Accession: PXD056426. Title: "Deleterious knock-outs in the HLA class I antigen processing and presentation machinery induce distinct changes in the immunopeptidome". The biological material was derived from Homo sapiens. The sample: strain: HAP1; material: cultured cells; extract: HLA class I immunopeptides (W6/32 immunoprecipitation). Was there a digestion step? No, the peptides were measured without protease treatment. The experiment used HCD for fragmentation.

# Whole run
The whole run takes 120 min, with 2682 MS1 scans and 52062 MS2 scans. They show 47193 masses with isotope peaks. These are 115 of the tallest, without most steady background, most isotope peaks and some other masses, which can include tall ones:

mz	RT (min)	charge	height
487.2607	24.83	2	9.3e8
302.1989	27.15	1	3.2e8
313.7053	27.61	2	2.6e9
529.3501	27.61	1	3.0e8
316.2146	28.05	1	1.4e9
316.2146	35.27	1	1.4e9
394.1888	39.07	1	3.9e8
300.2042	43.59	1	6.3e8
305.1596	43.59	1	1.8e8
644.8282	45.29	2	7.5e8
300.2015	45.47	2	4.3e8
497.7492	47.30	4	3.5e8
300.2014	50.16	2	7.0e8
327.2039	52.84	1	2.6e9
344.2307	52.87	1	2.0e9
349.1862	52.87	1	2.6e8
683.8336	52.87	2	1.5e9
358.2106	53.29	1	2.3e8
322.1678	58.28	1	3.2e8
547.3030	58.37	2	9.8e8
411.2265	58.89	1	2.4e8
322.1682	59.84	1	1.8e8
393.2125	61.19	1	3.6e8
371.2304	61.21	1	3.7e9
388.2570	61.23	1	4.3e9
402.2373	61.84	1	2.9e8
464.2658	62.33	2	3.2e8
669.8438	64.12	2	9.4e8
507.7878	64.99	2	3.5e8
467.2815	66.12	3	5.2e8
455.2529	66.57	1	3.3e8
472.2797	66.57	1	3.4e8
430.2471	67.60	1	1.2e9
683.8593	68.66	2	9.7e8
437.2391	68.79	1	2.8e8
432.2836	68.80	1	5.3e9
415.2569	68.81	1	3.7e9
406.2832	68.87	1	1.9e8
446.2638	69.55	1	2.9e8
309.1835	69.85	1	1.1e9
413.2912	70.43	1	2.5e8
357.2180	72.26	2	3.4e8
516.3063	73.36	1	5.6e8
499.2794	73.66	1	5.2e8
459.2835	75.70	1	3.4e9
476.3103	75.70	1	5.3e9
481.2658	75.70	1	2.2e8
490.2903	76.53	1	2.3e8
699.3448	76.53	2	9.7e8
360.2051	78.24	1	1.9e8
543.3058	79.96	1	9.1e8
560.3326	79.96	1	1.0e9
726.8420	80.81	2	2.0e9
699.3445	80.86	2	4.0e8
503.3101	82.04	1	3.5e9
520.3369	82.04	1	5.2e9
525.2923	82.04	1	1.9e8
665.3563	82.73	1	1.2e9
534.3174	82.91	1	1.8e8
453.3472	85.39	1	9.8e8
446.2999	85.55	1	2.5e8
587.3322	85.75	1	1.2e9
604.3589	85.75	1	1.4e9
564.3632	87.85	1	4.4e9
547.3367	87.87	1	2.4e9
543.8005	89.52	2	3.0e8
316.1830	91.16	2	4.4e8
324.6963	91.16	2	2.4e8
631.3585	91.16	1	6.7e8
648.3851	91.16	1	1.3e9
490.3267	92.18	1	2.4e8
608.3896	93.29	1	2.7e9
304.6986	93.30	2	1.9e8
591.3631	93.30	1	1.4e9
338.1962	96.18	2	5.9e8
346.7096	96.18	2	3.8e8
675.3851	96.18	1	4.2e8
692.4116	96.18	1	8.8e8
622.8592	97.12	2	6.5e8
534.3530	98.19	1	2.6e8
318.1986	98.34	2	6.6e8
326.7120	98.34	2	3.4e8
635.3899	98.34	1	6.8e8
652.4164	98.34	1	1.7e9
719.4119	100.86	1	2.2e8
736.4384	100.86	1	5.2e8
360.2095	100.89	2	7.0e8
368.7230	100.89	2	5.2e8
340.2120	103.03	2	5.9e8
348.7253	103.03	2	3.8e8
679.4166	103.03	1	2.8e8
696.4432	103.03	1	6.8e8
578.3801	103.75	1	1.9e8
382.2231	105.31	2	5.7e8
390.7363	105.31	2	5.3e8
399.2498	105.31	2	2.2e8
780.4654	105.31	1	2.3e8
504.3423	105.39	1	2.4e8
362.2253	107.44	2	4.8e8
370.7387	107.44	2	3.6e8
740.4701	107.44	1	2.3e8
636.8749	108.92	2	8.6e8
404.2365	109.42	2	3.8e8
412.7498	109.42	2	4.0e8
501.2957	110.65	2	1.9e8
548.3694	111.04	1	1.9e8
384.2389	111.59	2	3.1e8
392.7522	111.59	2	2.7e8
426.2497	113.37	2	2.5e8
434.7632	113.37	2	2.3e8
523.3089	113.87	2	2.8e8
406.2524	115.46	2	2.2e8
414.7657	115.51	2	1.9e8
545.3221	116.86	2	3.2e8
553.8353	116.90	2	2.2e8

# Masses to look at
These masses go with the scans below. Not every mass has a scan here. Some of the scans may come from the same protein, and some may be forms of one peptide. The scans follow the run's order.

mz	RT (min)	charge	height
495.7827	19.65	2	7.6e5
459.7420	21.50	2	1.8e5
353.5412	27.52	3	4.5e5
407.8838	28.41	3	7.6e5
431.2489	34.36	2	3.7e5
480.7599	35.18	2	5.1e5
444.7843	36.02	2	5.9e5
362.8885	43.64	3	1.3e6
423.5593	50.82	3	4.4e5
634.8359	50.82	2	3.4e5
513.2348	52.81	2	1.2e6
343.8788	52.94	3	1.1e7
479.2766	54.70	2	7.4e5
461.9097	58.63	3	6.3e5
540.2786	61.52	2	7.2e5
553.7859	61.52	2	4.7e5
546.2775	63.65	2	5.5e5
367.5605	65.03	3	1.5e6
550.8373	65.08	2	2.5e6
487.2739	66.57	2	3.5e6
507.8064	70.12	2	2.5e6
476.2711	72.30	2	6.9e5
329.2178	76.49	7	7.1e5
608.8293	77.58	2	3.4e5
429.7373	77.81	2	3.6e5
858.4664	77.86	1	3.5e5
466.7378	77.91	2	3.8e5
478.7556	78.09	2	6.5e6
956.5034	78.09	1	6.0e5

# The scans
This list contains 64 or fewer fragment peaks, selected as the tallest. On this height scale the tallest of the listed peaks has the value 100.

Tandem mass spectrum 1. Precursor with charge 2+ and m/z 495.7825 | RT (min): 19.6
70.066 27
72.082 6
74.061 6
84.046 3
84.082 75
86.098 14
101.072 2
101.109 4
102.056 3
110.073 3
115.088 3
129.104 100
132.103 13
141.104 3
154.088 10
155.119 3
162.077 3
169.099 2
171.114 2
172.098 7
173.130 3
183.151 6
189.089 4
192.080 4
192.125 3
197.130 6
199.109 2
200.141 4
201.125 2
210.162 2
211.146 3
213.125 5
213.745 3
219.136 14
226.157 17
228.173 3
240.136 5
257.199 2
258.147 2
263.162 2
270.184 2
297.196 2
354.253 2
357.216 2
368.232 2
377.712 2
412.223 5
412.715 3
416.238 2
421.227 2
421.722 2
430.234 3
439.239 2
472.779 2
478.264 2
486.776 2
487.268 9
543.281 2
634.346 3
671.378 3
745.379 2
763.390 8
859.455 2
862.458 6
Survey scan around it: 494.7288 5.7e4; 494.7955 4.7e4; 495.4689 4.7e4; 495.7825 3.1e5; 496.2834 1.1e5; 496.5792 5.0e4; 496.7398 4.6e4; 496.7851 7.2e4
Ions assigned: 132.103 (y1 +L) | 219.136 (y2 +S) | 634.346 (y6) | 763.390 (y7 +E) | 862.458 (y8 +V) | 228.173 (b2 +KV) | 357.216 (b3 +E) | 671.378 (b6 +KGE) | 859.455 (b8 +TS) | 430.234 (b8²⁺) | 201.125 (y2-H2O) | 745.379 (y7-H2O) | 210.162 (b2-H2O) | 211.146 (b2-NH3) | 377.712 (b7-H2O²⁺) | 421.227 (b8-H2O²⁺) | 421.722 (b8-NH3²⁺) | 101.109 (a1) | 486.776 (prec-H2O²⁺) | 487.268 (prec-NH3²⁺) | 72.082 (imm(V)) | 74.061 (imm(T)) | 84.046 (imm(E-H2O)) | 84.082 (imm(K-NH3)) | 86.098 (imm(L/I)) | 102.056 (imm(E))
ID: KVEKGETSL - 0.95
Source protein: Developmental pluripotency-associated protein 4 (DPPA4, Q7L190)

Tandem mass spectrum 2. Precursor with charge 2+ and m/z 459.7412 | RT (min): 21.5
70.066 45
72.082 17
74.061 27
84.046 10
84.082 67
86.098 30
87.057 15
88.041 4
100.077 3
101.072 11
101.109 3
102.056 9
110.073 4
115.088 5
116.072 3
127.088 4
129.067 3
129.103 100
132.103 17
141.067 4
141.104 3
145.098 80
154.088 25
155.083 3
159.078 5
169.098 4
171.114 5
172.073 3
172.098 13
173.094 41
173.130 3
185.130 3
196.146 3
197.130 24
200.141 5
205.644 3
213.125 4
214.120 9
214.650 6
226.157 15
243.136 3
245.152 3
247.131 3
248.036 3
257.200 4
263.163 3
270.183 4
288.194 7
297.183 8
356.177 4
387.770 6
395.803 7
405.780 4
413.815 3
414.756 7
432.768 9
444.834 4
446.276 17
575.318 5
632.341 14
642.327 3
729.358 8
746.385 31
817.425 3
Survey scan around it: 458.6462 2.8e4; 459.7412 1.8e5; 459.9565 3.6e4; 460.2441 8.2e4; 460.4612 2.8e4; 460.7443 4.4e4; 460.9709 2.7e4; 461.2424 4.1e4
Ions assigned: 132.103 (y1 +I) | 446.276 (y4 +SRA) | 575.318 (y5 +E) | 632.341 (y6 +G) | 746.385 (y7 +N) | 817.425 (y8 +A) | 173.094 (b2 +TA) | 185.130 (y2-H2O) | 729.358 (y7-NH3) | 155.083 (b2-H2O) | 74.061 (a1) | 145.098 (a2) | 84.046 (imm(E-H2O)) | 86.098 (imm(L/I)) | 87.057 (imm(N)) | 102.056 (imm(E))
ID: TANGESRAI - 0.99
Source protein: Serine/threonine-protein kinase RIO1 (RIOK1, Q9BRS2)

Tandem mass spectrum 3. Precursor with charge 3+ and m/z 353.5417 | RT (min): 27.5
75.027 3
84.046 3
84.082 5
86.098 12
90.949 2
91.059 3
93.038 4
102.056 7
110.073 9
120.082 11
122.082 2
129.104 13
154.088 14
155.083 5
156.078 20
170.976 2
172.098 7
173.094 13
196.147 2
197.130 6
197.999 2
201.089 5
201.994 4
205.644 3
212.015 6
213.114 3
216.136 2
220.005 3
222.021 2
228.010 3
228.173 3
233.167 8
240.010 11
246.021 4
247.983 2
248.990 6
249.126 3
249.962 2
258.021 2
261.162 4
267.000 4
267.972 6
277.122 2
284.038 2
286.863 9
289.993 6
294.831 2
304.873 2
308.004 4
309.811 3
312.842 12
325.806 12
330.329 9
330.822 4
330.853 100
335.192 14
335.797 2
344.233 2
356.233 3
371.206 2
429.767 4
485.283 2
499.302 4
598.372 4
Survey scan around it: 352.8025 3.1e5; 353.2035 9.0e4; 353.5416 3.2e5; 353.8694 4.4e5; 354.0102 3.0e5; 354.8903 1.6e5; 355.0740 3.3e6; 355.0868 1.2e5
Ions assigned: 156.078 (y1 +H) | 371.206 (y3 +SK) | 499.302 (y4 +K) | 598.372 (y5 +V) | 356.233 (y6²⁺ +L) | 429.767 (y7²⁺ +F) | 201.089 (b2 +AE) | 485.283 (y8-H2O²⁺) | 173.094 (a2) | 344.233 (internal KSK) | 84.046 (imm(E-H2O)) | 84.082 (imm(K-NH3)) | 86.098 (imm(L/I)) | 102.056 (imm(E)) | 110.073 (imm(H)) | 120.082 (imm(F))
ID: AEFLVKSKH - 0.99
Source protein: Lysine-specific histone demethylase 1A (KDM1A, O60341)

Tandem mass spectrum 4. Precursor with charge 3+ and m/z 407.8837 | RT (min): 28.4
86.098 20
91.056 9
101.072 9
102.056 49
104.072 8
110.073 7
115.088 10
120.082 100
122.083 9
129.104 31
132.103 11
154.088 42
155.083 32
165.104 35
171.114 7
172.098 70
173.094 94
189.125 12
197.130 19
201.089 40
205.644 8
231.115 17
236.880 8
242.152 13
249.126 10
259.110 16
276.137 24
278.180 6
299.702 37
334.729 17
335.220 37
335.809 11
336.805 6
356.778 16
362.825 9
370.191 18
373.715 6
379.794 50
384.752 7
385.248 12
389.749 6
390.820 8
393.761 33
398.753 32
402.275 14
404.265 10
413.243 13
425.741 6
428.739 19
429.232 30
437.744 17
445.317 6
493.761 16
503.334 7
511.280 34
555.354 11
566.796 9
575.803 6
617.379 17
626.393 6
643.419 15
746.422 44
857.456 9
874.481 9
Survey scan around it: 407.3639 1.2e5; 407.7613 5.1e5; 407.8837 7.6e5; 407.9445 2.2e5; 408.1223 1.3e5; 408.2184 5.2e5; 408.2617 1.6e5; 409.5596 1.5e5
Ions assigned: 404.265 (y3 +RKT) | 503.334 (y4 +V) | 617.379 (y5 +N) | 746.422 (y6 +E) | 373.715 (y6²⁺) | 874.481 (y7 +Q) | 437.744 (y7²⁺) | 511.280 (y8²⁺ +F) | 575.803 (y9²⁺ +E) | 201.089 (b2 +AE) | 102.056 (y1-H2O) | 857.456 (y7-NH3) | 428.739 (y7-H2O²⁺) | 429.232 (y7-NH3²⁺) | 566.796 (y9-H2O²⁺) | 173.094 (a2) | 101.072 (imm(Q)) | 120.082 (imm(F))
ID: AEFQENVRKT - 0.99
Source protein: Kinetochore protein Spc25 (SPC25, Q9HBM1)

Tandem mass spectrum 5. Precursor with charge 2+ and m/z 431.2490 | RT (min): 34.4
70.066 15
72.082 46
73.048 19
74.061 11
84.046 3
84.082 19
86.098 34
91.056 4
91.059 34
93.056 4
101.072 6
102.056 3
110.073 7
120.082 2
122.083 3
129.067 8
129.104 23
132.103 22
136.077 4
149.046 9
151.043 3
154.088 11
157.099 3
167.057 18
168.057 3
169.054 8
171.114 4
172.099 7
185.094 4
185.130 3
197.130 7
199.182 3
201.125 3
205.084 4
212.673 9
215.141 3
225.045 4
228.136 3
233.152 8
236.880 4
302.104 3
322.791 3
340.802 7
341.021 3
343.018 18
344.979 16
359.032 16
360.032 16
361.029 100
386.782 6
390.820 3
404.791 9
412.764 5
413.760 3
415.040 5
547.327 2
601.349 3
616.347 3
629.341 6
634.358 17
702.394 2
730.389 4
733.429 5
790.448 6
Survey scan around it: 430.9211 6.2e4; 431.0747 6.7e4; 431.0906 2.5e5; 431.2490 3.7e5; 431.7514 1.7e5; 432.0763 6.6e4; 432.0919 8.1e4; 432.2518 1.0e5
Ions assigned: 132.103 (y1 +L) | 233.152 (y2 +T) | 547.327 (y5 +RSA) | 634.358 (y6 +S) | 733.429 (y7 +V) | 790.448 (y8 +G) | 129.067 (b2 +AG) | 228.136 (b3 +V) | 629.341 (b7) | 730.389 (b8 +T) | 215.141 (y2-H2O) | 616.347 (y6-H2O) | 101.072 (a2) | 601.349 (a7) | 702.394 (a8) | 72.082 (imm(V)) | 74.061 (imm(T)) | 86.098 (imm(L/I))
ID: AGVSRSATL - 0.75 / AGVSRSATI - 0.20
Mass alone cannot separate the I and L versions.
Source protein: Dual specificity protein phosphatase 14 (DUSP14, O95147) (or a close relative)

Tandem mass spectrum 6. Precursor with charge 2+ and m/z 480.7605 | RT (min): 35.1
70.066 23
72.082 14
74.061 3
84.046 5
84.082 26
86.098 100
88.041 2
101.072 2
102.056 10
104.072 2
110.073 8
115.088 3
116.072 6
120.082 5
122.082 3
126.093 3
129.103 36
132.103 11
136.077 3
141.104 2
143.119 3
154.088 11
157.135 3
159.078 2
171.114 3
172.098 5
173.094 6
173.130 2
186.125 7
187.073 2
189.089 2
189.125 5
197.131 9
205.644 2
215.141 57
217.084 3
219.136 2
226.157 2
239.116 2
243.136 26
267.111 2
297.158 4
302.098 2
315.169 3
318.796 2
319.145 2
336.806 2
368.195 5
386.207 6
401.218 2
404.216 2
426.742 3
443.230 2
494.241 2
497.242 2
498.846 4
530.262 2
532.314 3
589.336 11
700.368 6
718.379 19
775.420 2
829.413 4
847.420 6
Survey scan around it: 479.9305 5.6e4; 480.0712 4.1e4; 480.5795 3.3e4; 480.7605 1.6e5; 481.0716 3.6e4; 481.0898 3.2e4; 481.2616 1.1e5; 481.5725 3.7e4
Ions assigned: 132.103 (y1 +L) | 189.125 (y2 +G) | 404.216 (y5 +AGS) | 532.314 (y6 +K) | 589.336 (y7 +G) | 718.379 (y8 +E) | 847.420 (y9 +E) | 243.136 (b2 +LE) | 829.413 (b9) | 171.114 (y2-H2O) | 315.169 (y4-H2O) | 386.207 (y5-H2O) | 700.368 (y8-H2O) | 215.141 (a2) | 159.078 (internal EG-CO) | 186.125 (internal GK) | 187.073 (internal EG) | 84.046 (imm(E-H2O)) | 84.082 (imm(K-NH3)) | 86.098 (imm(L/I)) | 102.056 (imm(E))
ID: LEEGKAGSGL - 0.99
Source protein: 26S proteasome regulatory subunit 8 (PSMC5, P62195)

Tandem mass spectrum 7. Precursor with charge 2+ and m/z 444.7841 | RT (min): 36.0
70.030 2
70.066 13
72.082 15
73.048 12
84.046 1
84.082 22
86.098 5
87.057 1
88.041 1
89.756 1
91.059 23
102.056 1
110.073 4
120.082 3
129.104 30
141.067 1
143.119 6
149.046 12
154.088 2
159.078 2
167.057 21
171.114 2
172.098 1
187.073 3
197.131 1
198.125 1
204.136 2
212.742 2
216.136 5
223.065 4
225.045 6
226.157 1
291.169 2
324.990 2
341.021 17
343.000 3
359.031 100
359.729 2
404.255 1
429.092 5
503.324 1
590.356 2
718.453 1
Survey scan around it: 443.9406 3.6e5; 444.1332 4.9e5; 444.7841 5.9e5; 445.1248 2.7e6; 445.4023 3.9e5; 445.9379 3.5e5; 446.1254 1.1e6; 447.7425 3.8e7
Ions assigned: 204.136 (y2 +KG) | 291.169 (y3 +S) | 503.324 (y5 +LV) | 590.356 (y6 +S) | 718.453 (y7 +K) | 359.729 (y7²⁺) | 171.114 (b2 +GL) | 143.119 (a2) | 72.082 (imm(V)) | 84.082 (imm(K-NH3)) | 86.098 (imm(L/I))
ID: GLKSLVSKG - 0.60 / GIKSLVSKG - 0.30
Mass alone cannot separate the I and L versions.
Source protein: Histone H1.4 (H1-4, P10412) (or a close relative)

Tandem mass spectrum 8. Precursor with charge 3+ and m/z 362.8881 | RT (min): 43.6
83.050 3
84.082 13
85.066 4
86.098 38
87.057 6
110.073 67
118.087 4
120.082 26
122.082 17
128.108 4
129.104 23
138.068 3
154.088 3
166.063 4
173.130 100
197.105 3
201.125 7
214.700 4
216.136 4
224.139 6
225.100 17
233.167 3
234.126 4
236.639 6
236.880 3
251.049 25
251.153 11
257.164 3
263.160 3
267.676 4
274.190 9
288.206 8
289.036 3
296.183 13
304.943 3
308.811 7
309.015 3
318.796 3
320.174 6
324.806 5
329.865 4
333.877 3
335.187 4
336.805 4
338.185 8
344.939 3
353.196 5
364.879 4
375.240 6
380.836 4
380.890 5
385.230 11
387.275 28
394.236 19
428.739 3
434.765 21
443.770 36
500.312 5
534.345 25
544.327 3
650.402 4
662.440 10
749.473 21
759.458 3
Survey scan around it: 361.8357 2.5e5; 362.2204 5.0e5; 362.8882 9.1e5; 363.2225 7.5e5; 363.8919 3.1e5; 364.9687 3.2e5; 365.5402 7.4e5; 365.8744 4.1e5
Ions assigned: 118.087 (y1 +V) | 274.190 (y2 +R) | 387.275 (y3 +I) | 534.345 (y4 +F) | 267.676 (y4²⁺) | 662.440 (y5 +K) | 749.473 (y6 +S) | 375.240 (y6²⁺) | 443.770 (y7²⁺ +H) | 296.183 (y7³⁺) | 500.312 (y8²⁺ +L) | 333.877 (y8³⁺) | 201.125 (b2 +SL) | 338.185 (b3 +H) | 257.164 (y2-NH3) | 434.765 (y7-H2O²⁺) | 320.174 (b3-H2O) | 173.130 (a2) | 197.105 (internal HS-CO) | 216.136 (internal SK) | 225.100 (internal HS) | 251.153 (internal LH) | 335.187 (internal HSK-H2O) | 353.196 (internal HSK) | 84.082 (imm(K-NH3)) | 86.098 (imm(L/I)) | 110.073 (imm(H)) | 120.082 (imm(F))
ID: SLHSKFIRV - 0.98
Source protein: Forkhead box protein O1 (FOXO1, Q12778)

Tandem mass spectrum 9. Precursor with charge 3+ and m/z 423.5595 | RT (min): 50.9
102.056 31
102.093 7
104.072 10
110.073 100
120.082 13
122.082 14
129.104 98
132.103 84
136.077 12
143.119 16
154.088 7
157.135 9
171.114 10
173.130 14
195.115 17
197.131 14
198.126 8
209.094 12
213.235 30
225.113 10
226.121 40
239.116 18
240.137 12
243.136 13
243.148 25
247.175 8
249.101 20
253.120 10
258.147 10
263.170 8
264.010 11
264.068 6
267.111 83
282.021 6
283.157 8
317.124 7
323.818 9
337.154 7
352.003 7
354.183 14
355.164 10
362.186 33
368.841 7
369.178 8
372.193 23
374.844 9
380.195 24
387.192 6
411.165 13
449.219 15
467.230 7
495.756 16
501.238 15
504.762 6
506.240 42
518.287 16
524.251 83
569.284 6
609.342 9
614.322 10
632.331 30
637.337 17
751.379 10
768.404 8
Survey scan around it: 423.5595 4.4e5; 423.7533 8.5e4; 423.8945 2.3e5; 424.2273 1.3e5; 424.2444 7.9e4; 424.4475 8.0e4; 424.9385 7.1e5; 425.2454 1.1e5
Ions assigned: 132.103 (y1 +L) | 518.287 (y4 +KEE) | 632.331 (y5 +N) | 267.111 (b2 +HE) | 380.195 (b3 +L) | 467.230 (b4 +S) | 524.251 (b5 +G) | 637.337 (b6 +L) | 751.379 (b7 +N) | 504.762 (b9²⁺ +KE) | 569.284 (b10²⁺ +E) | 243.136 (y2-H2O) | 614.322 (y5-H2O) | 249.101 (b2-H2O) | 362.186 (b3-H2O) | 449.219 (b4-H2O) | 225.113 (b4-H2O²⁺) | 506.240 (b5-H2O) | 495.756 (b9-H2O²⁺) | 239.116 (a2) | 609.342 (a6) | 143.119 (internal GL-CO) | 171.114 (internal GL) | 240.137 (internal KE-H2O) | 243.148 (internal NK) | 258.147 (internal KE) | 354.183 (internal NKE-H2O) | 369.178 (internal KEE-H2O) | 372.193 (internal NKE) | 387.192 (internal KEE) | 501.238 (internal NKEE) | 102.056 (imm(E)) | 110.073 (imm(H))
ID: HELSGLNKEEL - 0.99
Source protein: Zinc finger CCCH-type antiviral protein 1 (ZC3HAV1, Q7Z2W4)

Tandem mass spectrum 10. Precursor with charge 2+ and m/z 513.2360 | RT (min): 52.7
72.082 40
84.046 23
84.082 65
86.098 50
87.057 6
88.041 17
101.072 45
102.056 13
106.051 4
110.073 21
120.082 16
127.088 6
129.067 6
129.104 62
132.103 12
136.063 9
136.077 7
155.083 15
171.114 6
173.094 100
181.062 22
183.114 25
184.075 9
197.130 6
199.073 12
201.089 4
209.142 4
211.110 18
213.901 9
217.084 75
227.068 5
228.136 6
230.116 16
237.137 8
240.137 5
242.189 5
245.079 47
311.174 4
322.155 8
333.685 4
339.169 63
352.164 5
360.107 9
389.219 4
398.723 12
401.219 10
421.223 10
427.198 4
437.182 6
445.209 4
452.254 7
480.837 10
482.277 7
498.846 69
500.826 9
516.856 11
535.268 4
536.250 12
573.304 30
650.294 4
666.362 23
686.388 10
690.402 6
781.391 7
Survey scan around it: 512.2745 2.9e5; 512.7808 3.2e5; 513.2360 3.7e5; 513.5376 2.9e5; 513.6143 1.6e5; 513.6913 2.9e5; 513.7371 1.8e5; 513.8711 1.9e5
Ions assigned: 132.103 (y1 +L) | 482.277 (y4 +HVN) | 666.362 (y6 +PS) | 333.685 (y6²⁺) | 781.391 (y7 +D) | 245.079 (b2 +DE) | 360.107 (b3 +D) | 228.136 (y2-H2O) | 227.068 (b2-H2O) | 88.041 (a1) | 217.084 (a2) | 322.155 (internal PSH) | 421.223 (internal PSHV) | 437.182 (internal DPSH) | 535.268 (internal PSHVN) | 72.082 (imm(V)) | 84.046 (imm(E-H2O)) | 86.098 (imm(L/I)) | 87.057 (imm(N)) | 102.056 (imm(E)) | 110.073 (imm(H))
ID: DEDPSHVNL - 0.99
Source protein: Ankyrin repeat and SAM domain-containing protein 6 (ANKS6, Q68DC2)

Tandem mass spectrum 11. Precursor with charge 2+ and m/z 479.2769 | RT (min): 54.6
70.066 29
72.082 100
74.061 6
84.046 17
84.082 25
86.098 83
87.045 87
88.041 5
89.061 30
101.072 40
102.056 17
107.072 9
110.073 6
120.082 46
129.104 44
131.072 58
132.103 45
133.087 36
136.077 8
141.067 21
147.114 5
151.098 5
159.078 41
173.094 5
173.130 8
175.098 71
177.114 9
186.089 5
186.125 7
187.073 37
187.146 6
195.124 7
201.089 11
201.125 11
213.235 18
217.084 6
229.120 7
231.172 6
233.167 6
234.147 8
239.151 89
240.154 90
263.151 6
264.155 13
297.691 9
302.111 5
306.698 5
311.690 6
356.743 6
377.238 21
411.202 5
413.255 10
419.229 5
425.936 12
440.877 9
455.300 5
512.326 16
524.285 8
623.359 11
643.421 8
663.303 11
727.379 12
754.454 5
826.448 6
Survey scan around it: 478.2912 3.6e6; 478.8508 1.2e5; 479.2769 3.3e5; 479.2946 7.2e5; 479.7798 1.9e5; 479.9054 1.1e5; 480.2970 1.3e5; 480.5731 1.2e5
Ions assigned: 132.103 (y1 +L) | 231.172 (y2 +V) | 643.421 (y7) | 187.073 (b2 +GE) | 727.379 (b8) | 826.448 (b9 +V) | 754.454 (y8-NH3) | 159.078 (a2) | 72.082 (imm(V)) | 84.046 (imm(E-H2O)) | 84.082 (imm(K-NH3)) | 86.098 (imm(L/I)) | 101.072 (imm(Q)) | 102.056 (imm(E))
ID: GEQGGGKLVL - 0.90
Source protein: Steroid hormone receptor ERR1 (ESRRA, P11474)

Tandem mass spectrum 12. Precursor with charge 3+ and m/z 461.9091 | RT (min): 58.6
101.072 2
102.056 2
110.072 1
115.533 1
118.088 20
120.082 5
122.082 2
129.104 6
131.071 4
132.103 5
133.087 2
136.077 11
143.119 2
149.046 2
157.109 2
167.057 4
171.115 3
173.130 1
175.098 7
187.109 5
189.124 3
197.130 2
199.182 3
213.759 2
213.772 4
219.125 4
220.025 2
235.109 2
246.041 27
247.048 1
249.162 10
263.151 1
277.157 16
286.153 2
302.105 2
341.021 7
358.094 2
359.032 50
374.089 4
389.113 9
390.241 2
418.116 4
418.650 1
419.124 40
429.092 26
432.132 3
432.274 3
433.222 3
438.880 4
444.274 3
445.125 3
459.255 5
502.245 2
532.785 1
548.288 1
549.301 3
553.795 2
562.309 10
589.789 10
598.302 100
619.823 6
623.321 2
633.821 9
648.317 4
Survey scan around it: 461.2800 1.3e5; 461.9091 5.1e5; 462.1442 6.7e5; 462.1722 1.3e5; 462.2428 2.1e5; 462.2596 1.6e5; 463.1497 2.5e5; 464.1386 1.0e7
Ions assigned: 118.088 (y1 +V) | 189.124 (y2 +A) | 623.321 (y5 +RYD) | 286.153 (b2 +RE) | 433.222 (b3 +F) | 648.317 (b5 +SQ) | 459.255 (b7²⁺ +IR) | 598.302 (b9²⁺ +YD) | 633.821 (b10²⁺ +A) | 171.115 (y2-H2O) | 502.245 (b4-H2O) | 589.789 (b9-NH3²⁺) | 548.288 (internal IRYD) | 101.072 (imm(Q)) | 102.056 (imm(E)) | 120.082 (imm(F)) | 136.077 (imm(Y))
ID: REFSQIRYDAV - 0.99
Source protein: Cytochrome c oxidase assembly protein COX16 homolog, mitochondrial (COX16, Q9P0S2)

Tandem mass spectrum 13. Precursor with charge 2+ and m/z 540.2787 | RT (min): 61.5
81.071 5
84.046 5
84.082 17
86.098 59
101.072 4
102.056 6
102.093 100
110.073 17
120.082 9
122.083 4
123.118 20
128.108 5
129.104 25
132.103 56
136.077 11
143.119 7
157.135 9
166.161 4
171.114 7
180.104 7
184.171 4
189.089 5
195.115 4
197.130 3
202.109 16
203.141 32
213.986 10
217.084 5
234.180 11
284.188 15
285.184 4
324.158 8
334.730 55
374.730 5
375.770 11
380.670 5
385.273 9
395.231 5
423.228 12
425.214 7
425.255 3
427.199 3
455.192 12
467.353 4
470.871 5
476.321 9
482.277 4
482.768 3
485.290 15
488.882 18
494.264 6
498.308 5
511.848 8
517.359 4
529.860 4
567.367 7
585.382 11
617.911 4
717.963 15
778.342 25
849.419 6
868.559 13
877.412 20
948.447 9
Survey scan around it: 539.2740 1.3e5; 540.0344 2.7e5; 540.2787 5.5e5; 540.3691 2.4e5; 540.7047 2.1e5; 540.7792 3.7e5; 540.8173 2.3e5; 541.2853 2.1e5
Ions assigned: 132.103 (y1 +L) | 203.141 (y2 +A) | 217.084 (b2 +SE) | 455.192 (b4 +TH) | 778.342 (b7 +PPE) | 877.412 (b8 +V) | 948.447 (b9 +A) | 380.670 (b7-H2O²⁺) | 189.089 (a2) | 427.199 (a4) | 849.419 (a8) | 324.158 (internal PPE) | 423.228 (internal PPEV) | 494.264 (internal PPEVA) | 84.046 (imm(E-H2O)) | 86.098 (imm(L/I)) | 102.056 (imm(E)) | 110.073 (imm(H))
ID: SETHPPEVAL - 0.99
Source protein: Developmental pluripotency-associated protein 4 (DPPA4, Q7L190)

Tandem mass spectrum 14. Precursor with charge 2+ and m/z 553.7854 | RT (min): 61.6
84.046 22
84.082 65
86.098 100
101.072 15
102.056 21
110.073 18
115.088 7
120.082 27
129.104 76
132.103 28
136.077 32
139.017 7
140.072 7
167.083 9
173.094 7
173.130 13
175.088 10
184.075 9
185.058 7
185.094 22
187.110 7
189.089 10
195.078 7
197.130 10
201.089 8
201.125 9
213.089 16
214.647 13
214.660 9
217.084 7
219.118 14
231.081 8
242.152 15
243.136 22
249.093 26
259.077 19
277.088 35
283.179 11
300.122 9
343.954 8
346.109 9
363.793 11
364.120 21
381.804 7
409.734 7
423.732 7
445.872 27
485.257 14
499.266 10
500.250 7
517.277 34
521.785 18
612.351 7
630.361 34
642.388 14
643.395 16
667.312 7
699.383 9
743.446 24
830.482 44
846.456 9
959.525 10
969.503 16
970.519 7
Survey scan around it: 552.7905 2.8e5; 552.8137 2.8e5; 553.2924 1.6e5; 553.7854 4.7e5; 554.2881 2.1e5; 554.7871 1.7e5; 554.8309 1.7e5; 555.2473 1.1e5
Ions assigned: 132.103 (y1 +L) | 517.277 (y4 +RND) | 630.361 (y5 +I) | 743.446 (y6 +I) | 830.482 (y7 +S) | 959.525 (y8 +E) | 277.088 (b2 +M[+15.9949]E) | 364.120 (b3 +S) | 499.266 (y4-H2O) | 500.250 (y4-NH3) | 612.351 (y5-H2O) | 213.089 (b2-CH4SO) | 259.077 (b2-H2O) | 300.122 (b3-CH4SO) | 346.109 (b3-H2O) | 249.093 (a2) | 521.785 (prec-CH4SO²⁺) | 84.046 (imm(E-H2O)) | 86.098 (imm(L/I)) | 102.056 (imm(E))
ID: M[+15.9949]ESIIRNDL - 0.99
Source protein: Forkhead box protein O1 (FOXO1, Q12778)

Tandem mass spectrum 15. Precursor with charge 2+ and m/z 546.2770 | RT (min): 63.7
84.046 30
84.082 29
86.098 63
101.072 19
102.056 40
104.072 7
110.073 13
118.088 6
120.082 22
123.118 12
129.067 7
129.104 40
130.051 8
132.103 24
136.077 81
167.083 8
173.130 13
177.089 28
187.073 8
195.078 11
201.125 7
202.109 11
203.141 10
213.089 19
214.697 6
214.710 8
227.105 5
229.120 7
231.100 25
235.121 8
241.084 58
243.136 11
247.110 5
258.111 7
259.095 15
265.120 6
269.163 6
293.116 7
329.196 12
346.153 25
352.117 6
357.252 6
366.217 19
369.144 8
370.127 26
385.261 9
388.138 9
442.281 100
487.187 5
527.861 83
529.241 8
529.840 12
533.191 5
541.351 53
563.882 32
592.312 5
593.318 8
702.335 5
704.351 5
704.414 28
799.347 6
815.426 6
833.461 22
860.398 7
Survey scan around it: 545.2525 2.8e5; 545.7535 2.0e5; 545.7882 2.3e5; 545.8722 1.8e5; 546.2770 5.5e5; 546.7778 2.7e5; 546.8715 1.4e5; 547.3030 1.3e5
Ions assigned: 132.103 (y1 +L) | 385.261 (y3 +PR) | 442.281 (y4 +G) | 541.351 (y5 +V) | 704.414 (y6 +Y) | 833.461 (y7 +E) | 259.095 (b2 +EE) | 388.138 (b3 +E) | 241.084 (b2-H2O) | 370.127 (b3-H2O) | 533.191 (b4-H2O) | 102.056 (a1) | 231.100 (a2) | 265.120 (internal EY-CO) | 293.116 (internal EY) | 84.046 (imm(E-H2O)) | 86.098 (imm(L/I)) | 136.077 (imm(Y))
ID: EEEYVGPRL - 0.99
Source protein: Bystin (BYSL, Q13895)

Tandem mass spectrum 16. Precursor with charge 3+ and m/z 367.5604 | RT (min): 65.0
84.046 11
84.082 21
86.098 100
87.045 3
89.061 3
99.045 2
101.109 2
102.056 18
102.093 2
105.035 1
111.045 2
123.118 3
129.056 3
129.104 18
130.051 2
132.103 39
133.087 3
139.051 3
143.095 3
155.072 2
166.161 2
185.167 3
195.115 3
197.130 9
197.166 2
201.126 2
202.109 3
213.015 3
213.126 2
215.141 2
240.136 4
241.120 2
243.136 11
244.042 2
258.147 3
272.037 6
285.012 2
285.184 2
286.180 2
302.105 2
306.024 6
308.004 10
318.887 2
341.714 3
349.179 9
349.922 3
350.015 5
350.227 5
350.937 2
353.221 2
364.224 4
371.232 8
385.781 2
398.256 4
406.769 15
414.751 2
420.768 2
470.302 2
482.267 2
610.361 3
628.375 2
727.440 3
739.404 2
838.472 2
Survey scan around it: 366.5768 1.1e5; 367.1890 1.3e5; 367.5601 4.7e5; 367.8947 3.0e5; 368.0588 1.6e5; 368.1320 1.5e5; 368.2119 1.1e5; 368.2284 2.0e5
Ions assigned: 132.103 (y1 +L) | 258.147 (b2 +KE) | 371.232 (b3 +I) | 628.375 (b5 +KE) | 727.440 (b6 +V) | 364.224 (b6²⁺) | 420.768 (b7²⁺ +I) | 243.136 (y2-H2O) | 240.136 (b2-H2O) | 241.120 (b2-NH3) | 353.221 (b3-H2O) | 610.361 (b5-H2O) | 101.109 (a1) | 470.302 (internal IKEV) | 84.046 (imm(E-H2O)) | 84.082 (imm(K-NH3)) | 86.098 (imm(L/I)) | 102.056 (imm(E))
ID: KEIKEVIEL - 0.99
Source protein: 26S proteasome regulatory subunit 8 (PSMC5, P62195)

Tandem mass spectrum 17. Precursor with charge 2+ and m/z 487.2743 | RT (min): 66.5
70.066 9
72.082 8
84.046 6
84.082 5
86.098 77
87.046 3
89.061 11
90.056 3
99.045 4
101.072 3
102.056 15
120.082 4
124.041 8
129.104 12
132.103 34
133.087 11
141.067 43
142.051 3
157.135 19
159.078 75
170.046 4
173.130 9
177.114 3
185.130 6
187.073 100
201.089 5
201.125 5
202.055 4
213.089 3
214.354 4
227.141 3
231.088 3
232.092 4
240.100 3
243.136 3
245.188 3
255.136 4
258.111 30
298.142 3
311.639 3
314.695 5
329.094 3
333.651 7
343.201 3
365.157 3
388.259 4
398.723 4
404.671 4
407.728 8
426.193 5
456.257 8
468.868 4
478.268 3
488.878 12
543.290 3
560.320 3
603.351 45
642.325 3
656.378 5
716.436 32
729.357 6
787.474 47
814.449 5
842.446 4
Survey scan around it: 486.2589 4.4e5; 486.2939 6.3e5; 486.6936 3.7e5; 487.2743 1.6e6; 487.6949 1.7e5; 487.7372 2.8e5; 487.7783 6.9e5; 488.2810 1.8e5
Ions assigned: 132.103 (y1 +L) | 245.188 (y2 +L) | 603.351 (y5 +DRS) | 716.436 (y6 +I) | 787.474 (y7 +A) | 187.073 (b2 +GE) | 258.111 (b3 +A) | 642.325 (b6 +IDR) | 729.357 (b7 +S) | 842.446 (b8 +L) | 240.100 (b3-H2O) | 159.078 (a2) | 814.449 (a8) | 478.268 (prec-H2O²⁺) | 157.135 (internal AI-CO) | 173.130 (internal SL-CO) | 185.130 (internal AI) | 201.089 (internal EA) | 201.125 (internal SL) | 456.257 (internal AIDR) | 84.046 (imm(E-H2O)) | 86.098 (imm(L/I)) | 102.056 (imm(E))
ID: GEAIDRSLL - 0.99
Source protein: Cullin-4B (CUL4B, Q13620)

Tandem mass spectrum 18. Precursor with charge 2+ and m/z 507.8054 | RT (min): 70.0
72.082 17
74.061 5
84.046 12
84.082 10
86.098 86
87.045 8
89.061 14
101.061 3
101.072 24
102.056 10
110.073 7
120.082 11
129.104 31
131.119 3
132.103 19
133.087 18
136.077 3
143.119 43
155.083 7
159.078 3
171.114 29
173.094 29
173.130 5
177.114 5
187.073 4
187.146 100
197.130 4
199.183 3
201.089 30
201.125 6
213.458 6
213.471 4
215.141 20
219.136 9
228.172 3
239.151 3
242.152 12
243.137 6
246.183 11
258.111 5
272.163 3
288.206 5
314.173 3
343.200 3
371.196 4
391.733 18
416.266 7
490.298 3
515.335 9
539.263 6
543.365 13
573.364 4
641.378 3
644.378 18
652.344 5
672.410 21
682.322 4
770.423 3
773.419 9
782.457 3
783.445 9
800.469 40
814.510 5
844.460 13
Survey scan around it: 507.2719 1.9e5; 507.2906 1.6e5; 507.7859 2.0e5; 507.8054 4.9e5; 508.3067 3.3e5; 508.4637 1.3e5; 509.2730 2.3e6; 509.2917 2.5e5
Ions assigned: 132.103 (y1 +L) | 543.365 (y5) | 672.410 (y6 +E) | 800.469 (y7 +Q) | 215.141 (b2 +TL) | 343.200 (b3 +Q) | 770.423 (b7) | 782.457 (y7-H2O) | 783.445 (y7-NH3) | 391.733 (y7-H2O²⁺) | 197.130 (b2-H2O) | 74.061 (a1) | 187.146 (a2) | 173.094 (internal EA-CO) | 201.089 (internal EA) | 242.152 (internal LQ) | 258.111 (internal QE) | 371.196 (internal LQE) | 84.046 (imm(E-H2O)) | 86.098 (imm(L/I)) | 101.072 (imm(Q)) | 102.056 (imm(E))
ID: TLQEARALL - 0.99
Source protein: Latent-transforming growth factor beta-binding protein 4 (LTBP4, Q8N2S1)

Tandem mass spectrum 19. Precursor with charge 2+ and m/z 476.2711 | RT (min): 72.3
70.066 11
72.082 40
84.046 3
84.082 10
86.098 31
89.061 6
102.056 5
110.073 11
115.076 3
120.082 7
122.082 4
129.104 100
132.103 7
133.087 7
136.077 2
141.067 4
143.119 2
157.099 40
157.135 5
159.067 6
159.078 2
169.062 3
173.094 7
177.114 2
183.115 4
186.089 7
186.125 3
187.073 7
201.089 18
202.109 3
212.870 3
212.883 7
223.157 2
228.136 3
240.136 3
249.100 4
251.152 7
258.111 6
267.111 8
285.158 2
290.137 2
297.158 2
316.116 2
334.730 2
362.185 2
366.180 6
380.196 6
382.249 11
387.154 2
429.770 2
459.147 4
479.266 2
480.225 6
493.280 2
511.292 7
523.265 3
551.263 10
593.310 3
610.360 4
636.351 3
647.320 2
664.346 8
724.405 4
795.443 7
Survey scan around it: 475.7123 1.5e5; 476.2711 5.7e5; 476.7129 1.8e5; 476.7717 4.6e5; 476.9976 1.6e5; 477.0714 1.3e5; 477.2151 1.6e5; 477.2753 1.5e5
Ions assigned: 132.103 (y1 +L) | 382.249 (y3 +HI) | 511.292 (y4 +E) | 610.360 (y5 +V) | 724.405 (y6 +N) | 795.443 (y7 +A) | 157.099 (b2 +GV) | 228.136 (b3 +A) | 493.280 (y4-H2O) | 129.104 (a2) | 186.089 (internal AN) | 223.157 (internal HI-CO) | 249.100 (internal EH-H2O) | 251.152 (internal HI) | 267.111 (internal EH) | 285.158 (internal VAN) | 362.185 (internal EHI-H2O) | 366.180 (internal VEH) | 380.196 (internal EHI) | 479.266 (internal VEHI) | 480.225 (internal NVEH) | 72.082 (imm(V)) | 84.046 (imm(E-H2O)) | 86.098 (imm(L/I)) | 102.056 (imm(E)) | 110.073 (imm(H))
ID: GVANVEHIL - 0.99
Source protein: Cytosolic 5'-nucleotidase 3A (NT5C3A, Q9H0P0)

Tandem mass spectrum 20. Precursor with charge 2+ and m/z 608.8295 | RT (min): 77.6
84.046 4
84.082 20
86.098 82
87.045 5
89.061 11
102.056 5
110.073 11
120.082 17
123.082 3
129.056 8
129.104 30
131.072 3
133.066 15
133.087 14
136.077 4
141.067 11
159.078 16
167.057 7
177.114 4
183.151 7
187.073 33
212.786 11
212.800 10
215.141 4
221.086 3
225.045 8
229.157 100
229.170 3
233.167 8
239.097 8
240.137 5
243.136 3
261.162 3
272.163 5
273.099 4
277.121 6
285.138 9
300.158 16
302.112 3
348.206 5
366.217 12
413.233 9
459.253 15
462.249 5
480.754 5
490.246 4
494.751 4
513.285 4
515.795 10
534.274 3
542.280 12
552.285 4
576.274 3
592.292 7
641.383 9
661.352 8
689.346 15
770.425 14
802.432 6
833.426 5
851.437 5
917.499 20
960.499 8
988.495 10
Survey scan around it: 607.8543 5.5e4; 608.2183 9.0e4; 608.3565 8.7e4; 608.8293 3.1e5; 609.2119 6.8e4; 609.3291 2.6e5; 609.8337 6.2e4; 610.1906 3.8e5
Ions assigned: 229.157 (y2 +PI) | 366.217 (y3 +H) | 513.285 (y4 +F) | 641.383 (y5 +K) | 770.425 (y6 +E) | 917.499 (y7 +F) | 459.253 (y7²⁺) | 515.795 (y8²⁺ +I) | 187.073 (b2 +GE) | 300.158 (b3 +I) | 576.274 (b5 +FE) | 851.437 (b7 +KF) | 988.495 (b8 +H) | 494.751 (b8²⁺) | 348.206 (y3-H2O) | 833.426 (b7-H2O) | 534.274 (b9-H2O²⁺) | 159.078 (a2) | 272.163 (a3) | 960.499 (a8) | 215.141 (internal EI-CO) | 233.167 (internal IF-CO) | 243.136 (internal EI) | 261.162 (internal IF) | 277.121 (internal FE) | 285.138 (internal FH) | 413.233 (internal KFH) | 542.280 (internal EKFH) | 552.285 (internal FEKF) | 84.046 (imm(E-H2O)) | 84.082 (imm(K-NH3)) | 86.098 (imm(L/I)) | 102.056 (imm(E)) | 110.073 (imm(H)) | 120.082 (imm(F))
ID: GEIFEKFHPI - 0.99
Source protein: NADH dehydrogenase [ubiquinone] 1 subunit C2 (NDUFC2, O95298)

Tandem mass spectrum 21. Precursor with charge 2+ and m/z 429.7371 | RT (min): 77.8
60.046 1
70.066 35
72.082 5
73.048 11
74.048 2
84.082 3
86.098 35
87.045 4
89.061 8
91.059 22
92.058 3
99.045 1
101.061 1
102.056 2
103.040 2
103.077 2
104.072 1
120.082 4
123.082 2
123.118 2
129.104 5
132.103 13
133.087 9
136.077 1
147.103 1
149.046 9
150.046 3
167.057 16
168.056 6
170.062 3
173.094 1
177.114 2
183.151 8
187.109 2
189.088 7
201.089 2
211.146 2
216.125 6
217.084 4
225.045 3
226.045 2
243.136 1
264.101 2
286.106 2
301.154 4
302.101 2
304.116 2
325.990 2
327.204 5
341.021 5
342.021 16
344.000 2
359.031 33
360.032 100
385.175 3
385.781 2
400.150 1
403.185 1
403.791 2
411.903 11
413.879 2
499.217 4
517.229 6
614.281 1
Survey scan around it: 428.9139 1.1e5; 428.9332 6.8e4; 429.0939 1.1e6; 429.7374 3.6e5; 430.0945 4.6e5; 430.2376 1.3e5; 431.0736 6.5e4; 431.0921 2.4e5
Ions assigned: 132.103 (y1 +L) | 217.084 (b2 +SE) | 304.116 (b3 +S) | 403.185 (b4 +V) | 517.229 (b5 +N) | 614.281 (b6 +P) | 286.106 (b3-H2O) | 385.175 (b4-H2O) | 499.217 (b5-H2O) | 60.046 (a1) | 189.088 (a2) | 301.154 (internal SVN) | 70.066 (imm(P)) | 72.082 (imm(V)) | 86.098 (imm(L/I)) | 102.056 (imm(E))
ID: SESVNPIL - 0.99
Source protein: Abnormal spindle-like microcephaly-associated protein (ASPM, Q8IZT6)

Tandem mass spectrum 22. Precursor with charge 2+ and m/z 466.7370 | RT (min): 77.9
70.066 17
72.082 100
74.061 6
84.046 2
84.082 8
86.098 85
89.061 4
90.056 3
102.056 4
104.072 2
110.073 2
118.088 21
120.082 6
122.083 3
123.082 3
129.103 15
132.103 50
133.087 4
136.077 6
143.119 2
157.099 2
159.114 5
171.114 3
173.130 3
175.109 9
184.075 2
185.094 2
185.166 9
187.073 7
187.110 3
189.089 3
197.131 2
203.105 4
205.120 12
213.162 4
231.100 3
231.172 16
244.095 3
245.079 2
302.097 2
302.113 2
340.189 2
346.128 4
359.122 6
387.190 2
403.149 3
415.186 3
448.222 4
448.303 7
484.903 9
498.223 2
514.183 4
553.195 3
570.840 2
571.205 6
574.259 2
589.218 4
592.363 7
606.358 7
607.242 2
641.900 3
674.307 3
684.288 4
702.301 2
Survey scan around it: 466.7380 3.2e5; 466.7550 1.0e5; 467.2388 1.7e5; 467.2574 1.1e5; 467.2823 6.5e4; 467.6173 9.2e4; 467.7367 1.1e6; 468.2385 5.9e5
Ions assigned: 132.103 (y1 +I) | 231.172 (y2 +V) | 231.100 (b2 +TE) | 346.128 (b3 +D) | 403.149 (b4 +G) | 589.218 (b6 +EG) | 702.301 (b7 +I) | 213.162 (y2-H2O) | 514.183 (b5-H2O) | 571.205 (b6-H2O) | 684.288 (b7-H2O) | 74.061 (a1) | 203.105 (a2) | 674.307 (a7) | 143.119 (internal GI-CO) | 171.114 (internal GI) | 187.073 (internal GE) | 244.095 (internal GEG) | 245.079 (internal ED) | 302.097 (internal EDG) | 359.122 (internal DGEG) | 72.082 (imm(V)) | 84.046 (imm(E-H2O)) | 86.098 (imm(L/I)) | 102.056 (imm(E))
ID: TEDGEGIVI - 0.99
Source protein: Forkhead box protein K2 (FOXK2, Q01167)

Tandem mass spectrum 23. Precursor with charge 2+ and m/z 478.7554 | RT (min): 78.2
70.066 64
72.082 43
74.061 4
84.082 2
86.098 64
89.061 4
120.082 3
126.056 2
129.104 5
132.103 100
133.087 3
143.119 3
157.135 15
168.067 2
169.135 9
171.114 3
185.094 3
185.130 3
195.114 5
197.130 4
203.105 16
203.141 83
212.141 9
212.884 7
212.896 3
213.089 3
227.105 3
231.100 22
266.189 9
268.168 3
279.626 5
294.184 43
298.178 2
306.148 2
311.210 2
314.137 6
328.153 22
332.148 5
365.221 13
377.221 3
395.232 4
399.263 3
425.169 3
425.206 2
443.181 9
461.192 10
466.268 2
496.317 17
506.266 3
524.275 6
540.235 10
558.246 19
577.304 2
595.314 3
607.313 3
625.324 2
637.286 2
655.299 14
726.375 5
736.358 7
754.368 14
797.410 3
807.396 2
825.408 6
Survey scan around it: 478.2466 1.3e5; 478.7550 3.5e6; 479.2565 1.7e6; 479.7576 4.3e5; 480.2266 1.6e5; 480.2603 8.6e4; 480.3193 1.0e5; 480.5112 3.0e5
Ions assigned: 132.103 (y1 +L) | 203.141 (y2 +A) | 399.263 (y4 +PV) | 496.317 (y5 +P) | 231.100 (b2 +TE) | 332.148 (b3 +T) | 461.192 (b4 +E) | 558.246 (b5 +P) | 655.299 (b6 +P) | 754.368 (b7 +V) | 825.408 (b8 +A) | 185.130 (y2-H2O) | 213.089 (b2-H2O) | 314.137 (b3-H2O) | 443.181 (b4-H2O) | 540.235 (b5-H2O) | 637.286 (b6-H2O) | 736.358 (b7-H2O) | 807.396 (b8-H2O) | 74.061 (a1) | 203.105 (a2) | 726.375 (a7) | 797.410 (a8) | 143.119 (internal VA-CO) | 169.135 (internal PV-CO) | 171.114 (internal VA) | 195.114 (internal PP) | 197.130 (internal PV) | 227.105 (internal EP) | 268.168 (internal PVA) | 294.184 (internal PPV) | 328.153 (internal TEP) | 365.221 (internal PPVA) | 425.206 (internal TEPP) | 70.066 (imm(P)) | 72.082 (imm(V)) | 86.098 (imm(L/I))
ID: TETEPPVAL - 0.99
Source protein: Steroid hormone receptor ERR1 (ESRRA, P11474)

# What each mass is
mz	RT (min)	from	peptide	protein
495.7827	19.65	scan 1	KVEKGETSL	DPPA4
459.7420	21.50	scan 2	TANGESRAI	RIOK1
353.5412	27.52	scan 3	AEFLVKSKH	KDM1A
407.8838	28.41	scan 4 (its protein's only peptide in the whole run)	AEFQENVRKT	SPC25 (rests on one peptide)
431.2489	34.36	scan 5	AGVSRSATL (I or L uncertain)	DUSP14 (or a close relative)
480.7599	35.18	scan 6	LEEGKAGSGL	PSMC5
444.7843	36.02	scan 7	GLKSLVSKG (I or L uncertain)	H1-4 (or a close relative)
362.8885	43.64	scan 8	SLHSKFIRV	FOXO1
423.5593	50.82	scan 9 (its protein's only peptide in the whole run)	HELSGLNKEEL	ZC3HAV1 (rests on one peptide)
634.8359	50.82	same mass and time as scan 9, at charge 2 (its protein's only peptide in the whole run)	HELSGLNKEEL	ZC3HAV1 (rests on one peptide)
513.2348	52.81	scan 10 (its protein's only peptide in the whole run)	DEDPSHVNL	ANKS6 (rests on one peptide)
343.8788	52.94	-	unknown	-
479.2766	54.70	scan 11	GEQGGGKLVL	ESRRA
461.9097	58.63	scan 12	REFSQIRYDAV	COX16
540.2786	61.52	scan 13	SETHPPEVAL	DPPA4
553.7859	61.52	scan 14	M[+15.9949]ESIIRNDL	FOXO1
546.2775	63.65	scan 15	EEEYVGPRL	BYSL
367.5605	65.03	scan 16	KEIKEVIEL	PSMC5
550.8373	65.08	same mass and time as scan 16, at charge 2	KEIKEVIEL	PSMC5
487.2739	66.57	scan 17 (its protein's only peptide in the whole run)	GEAIDRSLL	CUL4B (rests on one peptide)
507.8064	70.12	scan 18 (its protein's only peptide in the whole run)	TLQEARALL	LTBP4 (rests on one peptide)
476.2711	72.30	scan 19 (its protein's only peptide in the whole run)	GVANVEHIL	NT5C3A (rests on one peptide)
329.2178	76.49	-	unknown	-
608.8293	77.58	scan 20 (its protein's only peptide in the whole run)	GEIFEKFHPI	NDUFC2 (rests on one peptide)
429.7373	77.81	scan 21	SESVNPIL	ASPM
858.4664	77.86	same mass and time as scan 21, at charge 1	SESVNPIL	ASPM
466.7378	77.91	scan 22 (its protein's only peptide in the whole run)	TEDGEGIVI	FOXK2 (rests on one peptide)
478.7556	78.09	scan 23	TETEPPVAL	ESRRA
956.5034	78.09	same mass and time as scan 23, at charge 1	TETEPPVAL	ESRRA

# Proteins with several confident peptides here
- Scans 1 and 13: 2 peptides of Developmental pluripotency-associated protein 4 (DPPA4, Q7L190). These scans cover residues 150-158 and 161-170 of its 304 residues.
- Scans 6 and 16: 2 peptides of 26S proteasome regulatory subunit 8 (PSMC5, P62195). These scans cover residues 11-20 and 159-167 of its 406 residues.
- Scans 8 and 14: 2 peptides of Forkhead box protein O1 (FOXO1, Q12778). These scans cover residues 218-226 and 614-622 of its 655 residues.
- Scans 11 and 23: 2 peptides of Steroid hormone receptor ERR1 (ESRRA, P11474). These scans cover residues 29-37 and 62-71 of its 423 residues.